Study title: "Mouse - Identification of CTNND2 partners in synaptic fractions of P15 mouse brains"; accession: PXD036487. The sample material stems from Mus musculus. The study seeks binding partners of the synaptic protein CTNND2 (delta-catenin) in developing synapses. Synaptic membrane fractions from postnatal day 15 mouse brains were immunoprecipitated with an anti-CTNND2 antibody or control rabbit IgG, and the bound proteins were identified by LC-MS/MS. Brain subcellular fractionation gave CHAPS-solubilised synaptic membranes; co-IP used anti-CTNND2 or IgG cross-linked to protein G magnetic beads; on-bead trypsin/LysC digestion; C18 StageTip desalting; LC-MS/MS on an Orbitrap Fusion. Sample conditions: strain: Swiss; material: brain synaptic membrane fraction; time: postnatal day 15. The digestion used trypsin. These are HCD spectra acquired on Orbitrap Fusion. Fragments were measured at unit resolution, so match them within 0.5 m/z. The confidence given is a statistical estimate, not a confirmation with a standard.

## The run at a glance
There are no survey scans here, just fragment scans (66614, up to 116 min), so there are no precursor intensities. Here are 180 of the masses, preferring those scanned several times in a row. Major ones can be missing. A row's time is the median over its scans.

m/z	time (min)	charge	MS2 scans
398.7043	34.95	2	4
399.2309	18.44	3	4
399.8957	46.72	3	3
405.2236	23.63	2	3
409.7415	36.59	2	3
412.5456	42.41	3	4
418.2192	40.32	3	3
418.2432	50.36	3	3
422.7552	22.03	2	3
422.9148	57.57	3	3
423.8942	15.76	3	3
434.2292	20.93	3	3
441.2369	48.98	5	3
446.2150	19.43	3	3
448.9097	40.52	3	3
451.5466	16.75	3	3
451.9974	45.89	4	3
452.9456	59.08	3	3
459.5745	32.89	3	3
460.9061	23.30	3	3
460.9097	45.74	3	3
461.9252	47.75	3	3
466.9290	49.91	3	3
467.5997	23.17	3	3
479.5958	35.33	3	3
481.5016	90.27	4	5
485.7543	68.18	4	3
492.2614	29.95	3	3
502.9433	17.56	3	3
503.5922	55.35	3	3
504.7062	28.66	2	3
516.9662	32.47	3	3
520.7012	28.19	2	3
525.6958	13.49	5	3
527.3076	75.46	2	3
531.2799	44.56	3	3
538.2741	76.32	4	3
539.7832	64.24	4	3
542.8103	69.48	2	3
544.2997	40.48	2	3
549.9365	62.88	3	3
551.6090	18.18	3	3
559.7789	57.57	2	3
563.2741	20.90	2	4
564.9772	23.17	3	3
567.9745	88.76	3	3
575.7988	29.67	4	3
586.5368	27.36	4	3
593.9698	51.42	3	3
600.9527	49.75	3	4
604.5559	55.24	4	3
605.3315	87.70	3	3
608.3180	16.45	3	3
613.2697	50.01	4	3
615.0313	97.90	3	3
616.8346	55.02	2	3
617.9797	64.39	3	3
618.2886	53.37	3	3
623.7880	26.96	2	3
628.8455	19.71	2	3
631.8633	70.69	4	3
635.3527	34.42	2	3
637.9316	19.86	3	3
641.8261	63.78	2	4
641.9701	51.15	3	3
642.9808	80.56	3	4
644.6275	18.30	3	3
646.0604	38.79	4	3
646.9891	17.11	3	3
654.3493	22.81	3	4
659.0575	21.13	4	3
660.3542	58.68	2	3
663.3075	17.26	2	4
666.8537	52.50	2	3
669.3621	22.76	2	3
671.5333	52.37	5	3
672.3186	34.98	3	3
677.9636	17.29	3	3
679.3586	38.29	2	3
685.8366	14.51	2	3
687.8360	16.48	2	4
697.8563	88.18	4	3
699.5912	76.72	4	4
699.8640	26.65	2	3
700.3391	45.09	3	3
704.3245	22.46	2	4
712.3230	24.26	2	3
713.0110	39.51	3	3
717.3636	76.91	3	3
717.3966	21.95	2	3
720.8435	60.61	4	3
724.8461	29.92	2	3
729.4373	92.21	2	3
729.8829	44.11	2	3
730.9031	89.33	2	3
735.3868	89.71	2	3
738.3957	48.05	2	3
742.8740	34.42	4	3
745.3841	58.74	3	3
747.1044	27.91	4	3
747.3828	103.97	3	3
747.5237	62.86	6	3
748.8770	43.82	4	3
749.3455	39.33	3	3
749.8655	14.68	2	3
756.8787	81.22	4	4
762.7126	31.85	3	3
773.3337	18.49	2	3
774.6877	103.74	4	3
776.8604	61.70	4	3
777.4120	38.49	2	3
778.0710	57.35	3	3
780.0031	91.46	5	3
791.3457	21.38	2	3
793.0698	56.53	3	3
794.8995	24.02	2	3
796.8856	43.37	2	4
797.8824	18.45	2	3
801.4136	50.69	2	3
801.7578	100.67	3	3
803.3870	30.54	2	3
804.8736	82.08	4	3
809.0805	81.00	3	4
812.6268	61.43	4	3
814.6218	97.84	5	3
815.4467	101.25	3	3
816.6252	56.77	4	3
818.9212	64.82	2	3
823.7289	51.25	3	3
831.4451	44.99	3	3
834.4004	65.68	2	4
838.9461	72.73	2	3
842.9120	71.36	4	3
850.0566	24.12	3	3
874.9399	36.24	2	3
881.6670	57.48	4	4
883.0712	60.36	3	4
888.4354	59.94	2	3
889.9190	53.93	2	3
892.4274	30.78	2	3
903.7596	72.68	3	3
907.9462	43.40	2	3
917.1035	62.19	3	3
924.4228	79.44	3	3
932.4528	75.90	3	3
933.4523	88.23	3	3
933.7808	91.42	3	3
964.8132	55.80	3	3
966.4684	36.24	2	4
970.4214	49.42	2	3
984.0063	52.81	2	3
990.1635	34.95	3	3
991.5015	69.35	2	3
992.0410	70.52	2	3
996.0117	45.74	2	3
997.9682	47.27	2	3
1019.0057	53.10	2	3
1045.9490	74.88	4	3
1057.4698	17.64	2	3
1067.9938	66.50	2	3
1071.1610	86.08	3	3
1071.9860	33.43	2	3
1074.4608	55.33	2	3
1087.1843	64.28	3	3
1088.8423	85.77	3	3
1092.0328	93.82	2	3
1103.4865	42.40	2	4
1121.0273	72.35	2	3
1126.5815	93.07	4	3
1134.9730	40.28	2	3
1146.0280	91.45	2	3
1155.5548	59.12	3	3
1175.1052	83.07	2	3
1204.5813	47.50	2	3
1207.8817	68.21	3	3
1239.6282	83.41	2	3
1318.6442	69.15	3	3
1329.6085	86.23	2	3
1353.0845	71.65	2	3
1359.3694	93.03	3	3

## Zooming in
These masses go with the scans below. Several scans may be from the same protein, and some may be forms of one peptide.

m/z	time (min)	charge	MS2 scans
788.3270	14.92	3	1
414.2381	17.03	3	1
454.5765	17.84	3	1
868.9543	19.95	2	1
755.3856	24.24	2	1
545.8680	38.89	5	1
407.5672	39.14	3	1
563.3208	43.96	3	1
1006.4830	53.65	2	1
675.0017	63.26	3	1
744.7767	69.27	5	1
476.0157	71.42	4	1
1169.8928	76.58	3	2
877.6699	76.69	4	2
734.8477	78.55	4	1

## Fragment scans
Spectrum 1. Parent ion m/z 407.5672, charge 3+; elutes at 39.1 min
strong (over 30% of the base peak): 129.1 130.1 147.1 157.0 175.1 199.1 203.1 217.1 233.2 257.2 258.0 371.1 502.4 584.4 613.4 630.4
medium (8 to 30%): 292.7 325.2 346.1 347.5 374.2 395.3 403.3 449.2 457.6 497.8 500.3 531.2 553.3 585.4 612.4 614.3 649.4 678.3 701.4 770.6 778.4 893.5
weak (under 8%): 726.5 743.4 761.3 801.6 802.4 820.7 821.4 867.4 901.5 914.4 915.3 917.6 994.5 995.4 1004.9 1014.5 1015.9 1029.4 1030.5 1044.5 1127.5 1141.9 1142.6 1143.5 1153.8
Potential peptides: {"LITDEFVKQK": 0.98}
Source protein: Melanoma-associated antigen D1 (Tro, Q6DIC6)
Annotated peaks: {"129.1": "y1-18", "147.1": "y1", "199.1": "a2", "217.1": "y5^3+", "257.2": "y2-18", "325.2": "y5^2+", "403.3": "y3", "497.8": "y8^2+", "502.4": "y4", "649.4": "y5", "701.4": "b6-18", "778.4": "y6", "893.5": "y7", "994.5": "y8", "995.4": "y8 isotope"}

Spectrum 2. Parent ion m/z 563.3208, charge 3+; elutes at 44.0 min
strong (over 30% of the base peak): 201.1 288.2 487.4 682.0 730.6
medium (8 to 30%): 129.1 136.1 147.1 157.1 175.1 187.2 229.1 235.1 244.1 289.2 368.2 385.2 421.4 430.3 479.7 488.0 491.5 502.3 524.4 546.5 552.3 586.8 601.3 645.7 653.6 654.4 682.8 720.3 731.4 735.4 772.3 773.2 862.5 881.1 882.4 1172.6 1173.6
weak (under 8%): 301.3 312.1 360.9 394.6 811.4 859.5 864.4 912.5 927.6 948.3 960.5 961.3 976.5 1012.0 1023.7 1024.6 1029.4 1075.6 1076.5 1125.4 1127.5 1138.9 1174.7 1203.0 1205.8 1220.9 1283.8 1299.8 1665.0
Potential peptides: {"RIFPSGNSVSILELR": 0.98}
Source protein: Teneurin-1 (Tenm1, Q9WTS4)
Annotated peaks: {"129.1": "a1", "157.1": "y1-18", "175.1": "y1", "288.2": "y2", "301.3": "b5^2+", "421.4": "b8-18^2+", "430.3": "b8^2+", "479.7": "b9^2+", "601.3": "b5", "730.6": "y6", "731.4": "y6 isotope", "772.3": "b7", "811.4": "y7-18", "859.5": "b8"}

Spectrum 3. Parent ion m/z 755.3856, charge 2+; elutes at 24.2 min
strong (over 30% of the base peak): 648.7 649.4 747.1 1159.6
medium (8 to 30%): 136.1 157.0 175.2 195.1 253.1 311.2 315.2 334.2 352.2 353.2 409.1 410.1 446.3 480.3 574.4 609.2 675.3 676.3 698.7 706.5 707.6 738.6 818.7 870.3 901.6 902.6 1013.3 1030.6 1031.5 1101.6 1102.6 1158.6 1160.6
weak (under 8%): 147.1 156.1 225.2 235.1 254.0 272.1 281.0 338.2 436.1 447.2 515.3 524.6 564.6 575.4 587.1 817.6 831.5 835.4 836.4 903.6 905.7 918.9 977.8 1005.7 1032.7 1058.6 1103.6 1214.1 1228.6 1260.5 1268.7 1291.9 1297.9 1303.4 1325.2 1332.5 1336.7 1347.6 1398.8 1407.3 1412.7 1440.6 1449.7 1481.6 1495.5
Potential peptides: {"VDHGAEIITQSPSR": 0.99}
Source protein: Microtubule-associated protein 2 (Map2, P20357)
Annotated peaks: {"175.2": "y1", "334.2": "b3-18", "352.2": "b3", "409.1": "b4", "446.3": "y4", "480.3": "b5", "574.4": "y5", "609.2": "b6", "648.7": "y12^2+", "675.3": "y6", "835.4": "b8", "901.6": "y8", "1030.6": "y9", "1101.6": "y10", "1158.6": "y11"}

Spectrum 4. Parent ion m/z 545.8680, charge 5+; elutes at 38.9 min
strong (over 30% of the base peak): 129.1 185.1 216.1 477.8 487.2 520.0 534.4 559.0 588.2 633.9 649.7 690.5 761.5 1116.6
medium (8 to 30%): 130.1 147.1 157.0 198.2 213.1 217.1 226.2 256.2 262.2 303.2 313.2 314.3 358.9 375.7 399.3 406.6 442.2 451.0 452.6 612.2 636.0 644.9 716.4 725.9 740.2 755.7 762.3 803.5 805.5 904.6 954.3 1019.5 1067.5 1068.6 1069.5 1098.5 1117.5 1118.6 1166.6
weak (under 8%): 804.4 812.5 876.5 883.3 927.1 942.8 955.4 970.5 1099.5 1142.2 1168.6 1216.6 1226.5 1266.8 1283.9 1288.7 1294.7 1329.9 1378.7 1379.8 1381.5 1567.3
Potential peptides: {"MPSKPGEDFEHAALVPDTSKTPQDK": 0.99}
Source protein: Microtubule-associated protein 2 (Map2, P20357)
Annotated peaks: {"129.1": "y1-18", "147.1": "y1", "262.2": "y2", "358.9": "y6^2+", "487.2": "y4", "559.0": "y10^2+", "588.2": "y5", "690.5": "b13-18^2+", "716.4": "y6", "755.7": "b14^2+ or y21-18^3+", "761.5": "y21^3+", "803.5": "y7", "805.5": "b15^2+", "904.6": "y8", "942.8": "y17^2+", "1019.5": "y9", "1098.5": "y10-18", "1116.6": "y10", "1117.5": "y10 isotope", "1168.6": "b22^2+"}

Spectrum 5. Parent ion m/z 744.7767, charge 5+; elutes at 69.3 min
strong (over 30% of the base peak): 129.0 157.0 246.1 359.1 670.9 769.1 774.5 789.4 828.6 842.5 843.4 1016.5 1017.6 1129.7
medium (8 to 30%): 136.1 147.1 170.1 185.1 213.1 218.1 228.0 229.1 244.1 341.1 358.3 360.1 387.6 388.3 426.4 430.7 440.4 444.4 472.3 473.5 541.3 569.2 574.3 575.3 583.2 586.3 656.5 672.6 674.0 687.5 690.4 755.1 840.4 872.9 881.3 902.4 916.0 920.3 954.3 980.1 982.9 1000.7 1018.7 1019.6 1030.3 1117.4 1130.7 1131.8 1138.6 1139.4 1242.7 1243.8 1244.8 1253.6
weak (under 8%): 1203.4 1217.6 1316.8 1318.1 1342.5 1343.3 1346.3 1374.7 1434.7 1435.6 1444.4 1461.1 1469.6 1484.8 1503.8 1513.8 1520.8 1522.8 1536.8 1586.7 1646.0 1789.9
Potential peptides: {"NERVSEGPRPFAPVFFQSDDKVSLQDPSALATSK": 0.90}
Source protein: Microtubule-associated protein 2 (Map2, P20357)
Annotated peaks: {"129.0": "y1-18", "147.1": "y1", "244.1": "b2", "358.3": "b6^2+", "387.6": "y8^2+", "569.2": "b5-17", "586.3": "b5", "670.9": "b12^2+", "769.1": "b14^2+", "774.5": "y8", "842.5": "b15^2+", "881.3": "y17^2+", "916.0": "b16^2+", "980.1": "b17^2+", "1129.7": "b20-18^2+ or b31^3+", "1138.6": "b20^2+", "1217.6": "y12", "1316.8": "y13", "1343.3": "b24-18^2+", "1536.8": "b14"}

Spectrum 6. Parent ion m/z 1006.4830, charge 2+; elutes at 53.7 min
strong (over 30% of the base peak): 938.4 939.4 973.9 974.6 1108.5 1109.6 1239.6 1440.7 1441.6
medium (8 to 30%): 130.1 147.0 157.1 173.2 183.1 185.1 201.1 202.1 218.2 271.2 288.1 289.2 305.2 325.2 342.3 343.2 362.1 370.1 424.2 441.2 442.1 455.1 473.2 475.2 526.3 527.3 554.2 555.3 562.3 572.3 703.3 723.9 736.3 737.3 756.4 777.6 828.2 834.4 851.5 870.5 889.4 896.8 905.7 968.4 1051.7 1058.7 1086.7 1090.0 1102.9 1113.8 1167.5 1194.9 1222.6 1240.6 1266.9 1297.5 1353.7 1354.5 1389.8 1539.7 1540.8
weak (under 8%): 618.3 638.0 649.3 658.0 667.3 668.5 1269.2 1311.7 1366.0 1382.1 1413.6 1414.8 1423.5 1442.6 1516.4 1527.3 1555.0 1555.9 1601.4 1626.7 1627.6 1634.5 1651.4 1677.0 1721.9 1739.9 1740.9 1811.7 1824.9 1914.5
Potential peptides: {"ALSNSVSNMGLSDSSSLGSAK": 0.99}
Source protein: Forkhead box protein O3 (Foxo3, Q9WVH4)
Annotated peaks: {"130.1": "y1-17", "147.0": "y1", "157.1": "a2", "185.1": "b2", "201.1": "y2-17", "218.2": "y2", "288.1": "y3-17", "305.2": "y3", "362.1": "y4", "473.2": "b5", "475.2": "y5", "526.3": "y11^2+", "562.3": "y6", "572.3": "b6", "649.3": "y7", "736.3": "y8", "737.3": "y8 isotope", "756.4": "b8-17", "834.4": "y9-17", "851.5": "y9", "938.4": "y10", "939.4": "y10 isotope", "1051.7": "y11", "1108.5": "y12", "1109.6": "y12 isotope", "1222.6": "y13-17", "1239.6": "y13", "1240.6": "y13 isotope", "1353.7": "y14", "1354.5": "y14 isotope", "1440.7": "y15", "1441.6": "y15 isotope", "1539.7": "y16", "1540.8": "y16 isotope", "1626.7": "y17", "1740.9": "y18"}

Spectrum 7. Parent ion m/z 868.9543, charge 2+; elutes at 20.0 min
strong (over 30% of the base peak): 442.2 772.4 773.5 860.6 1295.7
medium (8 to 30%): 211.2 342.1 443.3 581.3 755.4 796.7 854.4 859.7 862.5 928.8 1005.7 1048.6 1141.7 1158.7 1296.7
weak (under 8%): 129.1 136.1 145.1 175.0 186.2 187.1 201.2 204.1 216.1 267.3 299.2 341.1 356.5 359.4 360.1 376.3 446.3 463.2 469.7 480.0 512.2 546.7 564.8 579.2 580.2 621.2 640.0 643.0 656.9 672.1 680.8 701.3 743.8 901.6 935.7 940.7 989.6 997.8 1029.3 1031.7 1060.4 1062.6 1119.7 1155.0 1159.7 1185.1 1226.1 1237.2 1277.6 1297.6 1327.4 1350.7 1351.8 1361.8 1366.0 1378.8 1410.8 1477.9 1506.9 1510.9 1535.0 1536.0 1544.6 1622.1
Relative to scan 3, this peptide measures about 227.14 Da heavier. Recurring here: that scan's y1, y4, y8 and y11. Shifted by that mass: scan 3's b3 to 579.2 (b5 here), b8 to 1062.6 (b10 here).
Potential peptides: {"ARVDHGAEIITQSPSR": 0.99}
Source protein: Microtubule-associated protein 2 (Map2, P20357)
Annotated peaks: {"175.0": "y1", "211.2": "b2-17", "299.2": "a3", "342.1": "y3-17", "359.4": "y3", "442.2": "b4", "443.3": "b4 isotope", "446.3": "y4", "579.2": "b5", "755.4": "y14^2+", "859.7": "prec-18^2+", "901.6": "y8", "1062.6": "b10", "1141.7": "y11-17", "1158.7": "y11", "1159.7": "y11 isotope", "1277.6": "y12-18", "1295.7": "y12", "1296.7": "y12 isotope", "1361.8": "b13-17", "1378.8": "b13", "1410.8": "y13"}

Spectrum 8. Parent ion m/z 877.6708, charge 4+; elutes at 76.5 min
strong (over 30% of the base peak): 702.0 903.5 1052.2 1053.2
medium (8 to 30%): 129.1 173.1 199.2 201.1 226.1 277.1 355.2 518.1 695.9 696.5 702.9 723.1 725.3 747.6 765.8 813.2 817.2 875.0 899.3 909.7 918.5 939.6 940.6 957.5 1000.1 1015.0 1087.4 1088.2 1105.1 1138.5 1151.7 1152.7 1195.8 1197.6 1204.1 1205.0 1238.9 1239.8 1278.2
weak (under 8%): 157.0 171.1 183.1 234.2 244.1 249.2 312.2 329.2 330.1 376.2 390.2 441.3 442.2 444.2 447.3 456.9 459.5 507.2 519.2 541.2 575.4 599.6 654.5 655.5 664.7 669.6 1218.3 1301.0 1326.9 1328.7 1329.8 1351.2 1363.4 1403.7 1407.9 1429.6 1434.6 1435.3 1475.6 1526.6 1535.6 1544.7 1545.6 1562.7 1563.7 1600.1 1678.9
Potential peptides: {"FEVAQELTLSSEAPQEADSFMGVESGHIKEGGK": 0.99}
Source protein: Microtubule-associated protein 2 (Map2, P20357)
Annotated peaks: {"129.1": "y1-18", "244.1": "y3-17", "249.2": "a2", "277.1": "b2", "376.2": "b3", "390.2": "y4", "447.3": "b4", "456.9": "y9^2+", "518.1": "y5", "575.4": "b5", "599.6": "y12^2+", "669.6": "y19^3+", "702.0": "y20^3+", "817.2": "b7", "875.0": "y17^2+", "918.5": "b8", "939.6": "y18^2+", "1052.2": "y20^2+", "1087.4": "y21^2+", "1195.8": "y23^2+", "1197.6": "y12", "1238.9": "y24^2+", "1328.7": "y13", "1562.7": "y15"}

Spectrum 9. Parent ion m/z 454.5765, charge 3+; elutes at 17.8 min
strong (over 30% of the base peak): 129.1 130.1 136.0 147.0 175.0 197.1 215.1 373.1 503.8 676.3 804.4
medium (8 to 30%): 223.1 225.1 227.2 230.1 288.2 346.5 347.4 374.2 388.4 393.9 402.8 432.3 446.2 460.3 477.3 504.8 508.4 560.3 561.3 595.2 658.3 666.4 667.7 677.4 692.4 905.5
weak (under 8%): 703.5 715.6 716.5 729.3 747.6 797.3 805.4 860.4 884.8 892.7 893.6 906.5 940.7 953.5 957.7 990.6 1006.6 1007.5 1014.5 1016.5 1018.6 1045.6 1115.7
Potential peptides: {"ELITTKDTSPEK": 0.99}
Source protein: Microtubule-associated protein 2 (Map2, P20357)
Annotated peaks: {"129.1": "y1-18", "147.0": "y1", "215.1": "a2", "225.1": "b2-18", "373.1": "y3", "374.2": "y3 isotope", "393.9": "y7-18^2+", "402.8": "y7^2+", "460.3": "y4", "503.8": "y9^2+", "560.3": "y10^2+", "676.3": "y6", "677.4": "y6 isotope", "804.4": "y7", "805.4": "y7 isotope", "905.5": "y8", "906.5": "y8 isotope", "1006.6": "y9", "1007.5": "y9 isotope"}

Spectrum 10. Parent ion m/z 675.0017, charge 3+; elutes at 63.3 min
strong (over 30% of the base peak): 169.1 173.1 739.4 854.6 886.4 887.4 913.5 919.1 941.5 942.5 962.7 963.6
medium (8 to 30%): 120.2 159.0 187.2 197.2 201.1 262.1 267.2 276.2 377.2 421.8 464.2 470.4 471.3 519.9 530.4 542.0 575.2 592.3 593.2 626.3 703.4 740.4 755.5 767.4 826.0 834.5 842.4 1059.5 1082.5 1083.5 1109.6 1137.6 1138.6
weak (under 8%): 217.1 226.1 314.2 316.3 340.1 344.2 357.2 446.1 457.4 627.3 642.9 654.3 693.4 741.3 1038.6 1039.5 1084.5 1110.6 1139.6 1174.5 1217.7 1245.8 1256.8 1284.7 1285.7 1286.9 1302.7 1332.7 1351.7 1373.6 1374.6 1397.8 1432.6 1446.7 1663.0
Potential peptides: {"VSEGPRPFAPVFFQSDDK": 0.99}
Source protein: Microtubule-associated protein 2 (Map2, P20357)
Annotated peaks: {"120.2": "immonium F", "169.1": "b2-18", "187.2": "b2", "262.1": "y2", "316.3": "b3", "377.2": "y3", "446.1": "y4-18", "464.2": "y4", "471.3": "b9^2+", "519.9": "b10^2+", "542.0": "y9^2+", "575.2": "y5-17", "592.3": "y5", "593.2": "y5 isotope", "626.3": "b6", "627.3": "b6 isotope", "642.9": "b12^2+", "739.4": "y6", "740.4": "y6 isotope", "826.0": "y14^2+", "842.4": "a8", "854.6": "y15^2+", "886.4": "y7", "887.4": "y7 isotope", "919.1": "y16^2+", "941.5": "b9", "942.5": "b9 isotope", "962.7": "y17^2+", "1038.6": "b10", "1039.5": "b10 isotope", "1082.5": "y9", "1083.5": "y9 isotope", "1137.6": "b11", "1138.6": "b11 isotope", "1284.7": "b12", "1285.7": "b12 isotope", "1397.8": "y12"}

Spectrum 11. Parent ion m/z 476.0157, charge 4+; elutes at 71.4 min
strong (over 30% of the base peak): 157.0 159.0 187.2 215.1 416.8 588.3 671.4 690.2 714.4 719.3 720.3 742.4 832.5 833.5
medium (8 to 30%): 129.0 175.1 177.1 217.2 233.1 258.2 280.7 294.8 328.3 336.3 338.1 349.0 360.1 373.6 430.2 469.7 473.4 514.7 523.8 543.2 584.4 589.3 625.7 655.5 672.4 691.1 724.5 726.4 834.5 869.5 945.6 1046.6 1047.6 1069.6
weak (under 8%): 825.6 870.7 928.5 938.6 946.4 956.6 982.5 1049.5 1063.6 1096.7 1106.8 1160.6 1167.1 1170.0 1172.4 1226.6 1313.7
Potential peptides: {"SGERLQALTLLMIHYR": 0.99}
Source protein: PDZ domain-containing protein 8 (Pdzd8, B9EJ80)
Annotated peaks: {"157.0": "y1-18", "175.1": "y1", "294.8": "y4^2+", "336.3": "b6^2+", "338.1": "y2", "360.1": "y5^2+", "416.8": "y6^2+", "430.2": "b4", "469.7": "b9-18^2+", "473.4": "y7^2+", "514.7": "y8-18^2+", "523.8": "y8^2+", "543.2": "b5", "588.3": "y4", "589.3": "y4 isotope", "671.4": "b6", "672.4": "b6 isotope", "714.4": "b13^2+ or a7", "719.3": "y5", "720.3": "y5 isotope", "742.4": "b7", "832.5": "y6", "833.5": "y6 isotope", "938.6": "b9-18", "945.6": "y7", "946.4": "y7 isotope", "956.6": "b9", "1046.6": "y8", "1047.6": "y8 isotope", "1069.6": "b10", "1313.7": "b12"}

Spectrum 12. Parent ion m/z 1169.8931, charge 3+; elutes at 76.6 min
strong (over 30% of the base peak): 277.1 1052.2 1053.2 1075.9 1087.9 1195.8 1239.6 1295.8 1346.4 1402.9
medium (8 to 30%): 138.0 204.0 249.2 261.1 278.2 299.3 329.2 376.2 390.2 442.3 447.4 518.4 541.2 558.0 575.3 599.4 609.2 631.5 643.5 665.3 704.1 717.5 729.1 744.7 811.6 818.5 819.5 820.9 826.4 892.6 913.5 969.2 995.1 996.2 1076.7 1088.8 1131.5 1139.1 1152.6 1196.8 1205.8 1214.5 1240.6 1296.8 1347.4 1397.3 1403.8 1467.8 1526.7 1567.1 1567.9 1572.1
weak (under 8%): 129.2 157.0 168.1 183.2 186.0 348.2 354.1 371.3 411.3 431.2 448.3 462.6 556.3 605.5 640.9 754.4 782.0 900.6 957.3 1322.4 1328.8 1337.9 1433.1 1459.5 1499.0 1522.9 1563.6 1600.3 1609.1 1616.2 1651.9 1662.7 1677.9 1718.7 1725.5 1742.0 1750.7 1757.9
Same neutral mass as scan 8, at another charge and at about the same time. The peaks in common include that scan's b5, y4, y5, y12^2+, y13, y20^2+, y21^2+ and y23^2+.
Potential peptides: {"FEVAQELTLSSEAPQEADSFMGVESGHIKEGGK": 0.99}
Source protein: Microtubule-associated protein 2 (Map2, P20357)
Annotated peaks: {"129.2": "y1-18", "204.0": "y2", "249.2": "a2", "261.1": "y3", "277.1": "b2", "348.2": "a3", "376.2": "b3", "390.2": "y4", "447.4": "b4", "448.3": "b4 isotope", "518.4": "y5", "575.3": "b5", "599.4": "y12^2+", "631.5": "y6", "782.0": "y15^2+", "900.6": "b8-18", "1052.2": "y20^2+", "1087.9": "y21^2+", "1195.8": "y23^2+", "1205.8": "b11", "1295.8": "y25^2+", "1328.8": "y13", "1346.4": "y26^2+", "1402.9": "y27^2+", "1567.1": "y30^2+", "1616.2": "y31^2+", "1677.9": "y16"}

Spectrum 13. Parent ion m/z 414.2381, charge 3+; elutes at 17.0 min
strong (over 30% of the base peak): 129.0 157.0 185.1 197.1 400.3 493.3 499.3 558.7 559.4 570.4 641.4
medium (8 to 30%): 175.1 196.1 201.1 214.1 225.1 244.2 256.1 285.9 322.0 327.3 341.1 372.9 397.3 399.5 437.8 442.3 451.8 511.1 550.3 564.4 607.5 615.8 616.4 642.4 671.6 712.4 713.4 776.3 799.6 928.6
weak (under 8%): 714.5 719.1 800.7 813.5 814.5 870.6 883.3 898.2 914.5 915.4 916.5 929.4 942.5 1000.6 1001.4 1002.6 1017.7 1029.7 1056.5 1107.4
Potential peptides: {"QIEASAAAVRPK": 0.99}
Source protein: Melanoma-associated antigen D1 (Tro, Q6DIC6)
Annotated peaks: {"129.0": "y1-18", "214.1": "a2", "225.1": "b2-17", "244.2": "y2", "285.9": "y5^2+", "327.3": "b7-18^2+", "400.3": "y3", "442.3": "b4", "499.3": "y4 or b10^2+", "570.4": "y5", "641.4": "y6", "642.4": "y6 isotope", "712.4": "y7", "799.6": "y8", "800.7": "y8 isotope", "813.5": "a9", "870.6": "y9"}

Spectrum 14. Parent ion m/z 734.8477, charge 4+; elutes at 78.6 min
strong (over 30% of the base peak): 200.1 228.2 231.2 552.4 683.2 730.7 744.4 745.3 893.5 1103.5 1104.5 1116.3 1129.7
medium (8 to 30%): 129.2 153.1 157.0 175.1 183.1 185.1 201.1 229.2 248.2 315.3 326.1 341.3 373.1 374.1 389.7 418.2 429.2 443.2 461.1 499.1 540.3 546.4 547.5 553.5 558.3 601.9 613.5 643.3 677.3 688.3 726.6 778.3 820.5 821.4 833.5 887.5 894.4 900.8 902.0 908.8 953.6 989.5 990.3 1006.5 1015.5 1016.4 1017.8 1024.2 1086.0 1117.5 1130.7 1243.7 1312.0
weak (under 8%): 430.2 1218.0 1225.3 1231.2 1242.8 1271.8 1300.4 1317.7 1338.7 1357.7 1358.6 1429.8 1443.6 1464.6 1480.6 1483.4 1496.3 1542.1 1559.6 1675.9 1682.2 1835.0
Potential peptides: {"QFDSPMPSPFHGGSFTLPLDTMKNER": 0.99}
Source protein: Microtubule-associated protein 2 (Map2, P20357)
Annotated peaks: {"157.0": "y1-18", "175.1": "y1", "248.2": "a2", "373.1": "b3-18", "389.7": "y6^2+", "418.2": "y3", "461.1": "b4-17", "546.4": "y4", "552.4": "y9^2+", "558.3": "b5-17", "601.9": "y16^3+", "677.3": "y5", "683.2": "y18^3+", "688.3": "b6-18", "730.7": "prec-18^4+", "744.4": "y20^3+", "778.3": "y6", "820.5": "y22^3+", "833.5": "y15^2+", "893.5": "y7", "894.4": "y7 isotope", "902.0": "y16^2+", "989.5": "y8-17", "1006.5": "y8", "1024.2": "y18^2+", "1103.5": "y9", "1104.5": "y9 isotope", "1116.3": "y20^2+", "1271.8": "b11", "1317.7": "y11", "1464.6": "y12"}

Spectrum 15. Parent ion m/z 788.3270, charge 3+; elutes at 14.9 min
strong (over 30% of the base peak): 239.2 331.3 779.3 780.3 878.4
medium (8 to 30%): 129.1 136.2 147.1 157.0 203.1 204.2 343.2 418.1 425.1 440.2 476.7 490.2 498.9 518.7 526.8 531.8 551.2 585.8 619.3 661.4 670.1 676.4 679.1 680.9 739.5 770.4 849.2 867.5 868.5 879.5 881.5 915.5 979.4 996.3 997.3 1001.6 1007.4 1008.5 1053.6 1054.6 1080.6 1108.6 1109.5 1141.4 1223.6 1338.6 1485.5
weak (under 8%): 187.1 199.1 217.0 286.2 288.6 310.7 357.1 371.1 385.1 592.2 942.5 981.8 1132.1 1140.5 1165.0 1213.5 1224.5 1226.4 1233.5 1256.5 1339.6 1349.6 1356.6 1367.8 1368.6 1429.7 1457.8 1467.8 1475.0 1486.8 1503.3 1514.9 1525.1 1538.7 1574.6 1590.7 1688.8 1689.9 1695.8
Potential peptides: {"HTPNTSDNEGSDTEVCGSNSPSK": 0.99}
Source protein: PDZ domain-containing protein 8 (Pdzd8, B9EJ80)
Annotated peaks: {"129.1": "y1-18", "147.1": "y1", "239.2": "b2", "331.3": "y3", "418.1": "y4", "498.9": "b9^2+", "551.2": "b5", "619.3": "y6", "670.1": "b13-18^2+", "676.4": "y7", "679.1": "b13^2+", "779.3": "y8", "780.3": "y8 isotope", "867.5": "b8", "878.4": "y9", "879.5": "y9 isotope", "979.4": "b9-17", "996.3": "b9", "1007.4": "y10", "1008.5": "y10 isotope", "1053.6": "b10", "1108.6": "y11", "1109.5": "y11 isotope", "1140.5": "b11", "1223.6": "y12", "1224.5": "y12 isotope", "1349.6": "y14-18", "1356.6": "b13", "1367.8": "y14", "1485.5": "b14"}

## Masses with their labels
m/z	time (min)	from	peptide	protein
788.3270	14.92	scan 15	HTPNTSDNEGSDTEVCGSNSPSK	Pdzd8
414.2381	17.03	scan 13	QIEASAAAVRPK	Tro
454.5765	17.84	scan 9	ELITTKDTSPEK	Map2
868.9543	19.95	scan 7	ARVDHGAEIITQSPSR	Map2
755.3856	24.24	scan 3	VDHGAEIITQSPSR	Map2
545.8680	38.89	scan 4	MPSKPGEDFEHAALVPDTSKTPQDK	Map2
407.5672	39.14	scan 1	LITDEFVKQK	Tro
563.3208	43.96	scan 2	RIFPSGNSVSILELR	Tenm1
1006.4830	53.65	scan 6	ALSNSVSNMGLSDSSSLGSAK	Foxo3
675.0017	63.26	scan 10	VSEGPRPFAPVFFQSDDK	Map2
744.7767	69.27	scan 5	NERVSEGPRPFAPVFFQSDDKVSLQDPSALATSK	Map2
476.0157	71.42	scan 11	SGERLQALTLLMIHYR	Pdzd8
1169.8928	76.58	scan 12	FEVAQELTLSSEAPQEADSFMGVESGHIKEGGK	Map2
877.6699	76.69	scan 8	FEVAQELTLSSEAPQEADSFMGVESGHIKEGGK	Map2
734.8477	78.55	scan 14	QFDSPMPSPFHGGSFTLPLDTMKNER	Map2

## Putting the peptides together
- Scans 1 and 13: 2 peptides of Melanoma-associated antigen D1 (Tro, Q6DIC6). These scans cover residues 436-447 and 724-733 of its 2087 residues.
- Scans 3, 4, 5, 7, 8, 9, 10, 12 and 14: 8 peptides of Microtubule-associated protein 2 (Map2, P20357). These scans cover residues 184-208, 306-362, 1005-1016, 1078-1110 and 1771-1786 of its 1828 residues.
- Scans 11 and 15: 2 peptides of PDZ domain-containing protein 8 (Pdzd8, B9EJ80). These scans cover residues 963-985 and 1073-1088 of its 1147 residues.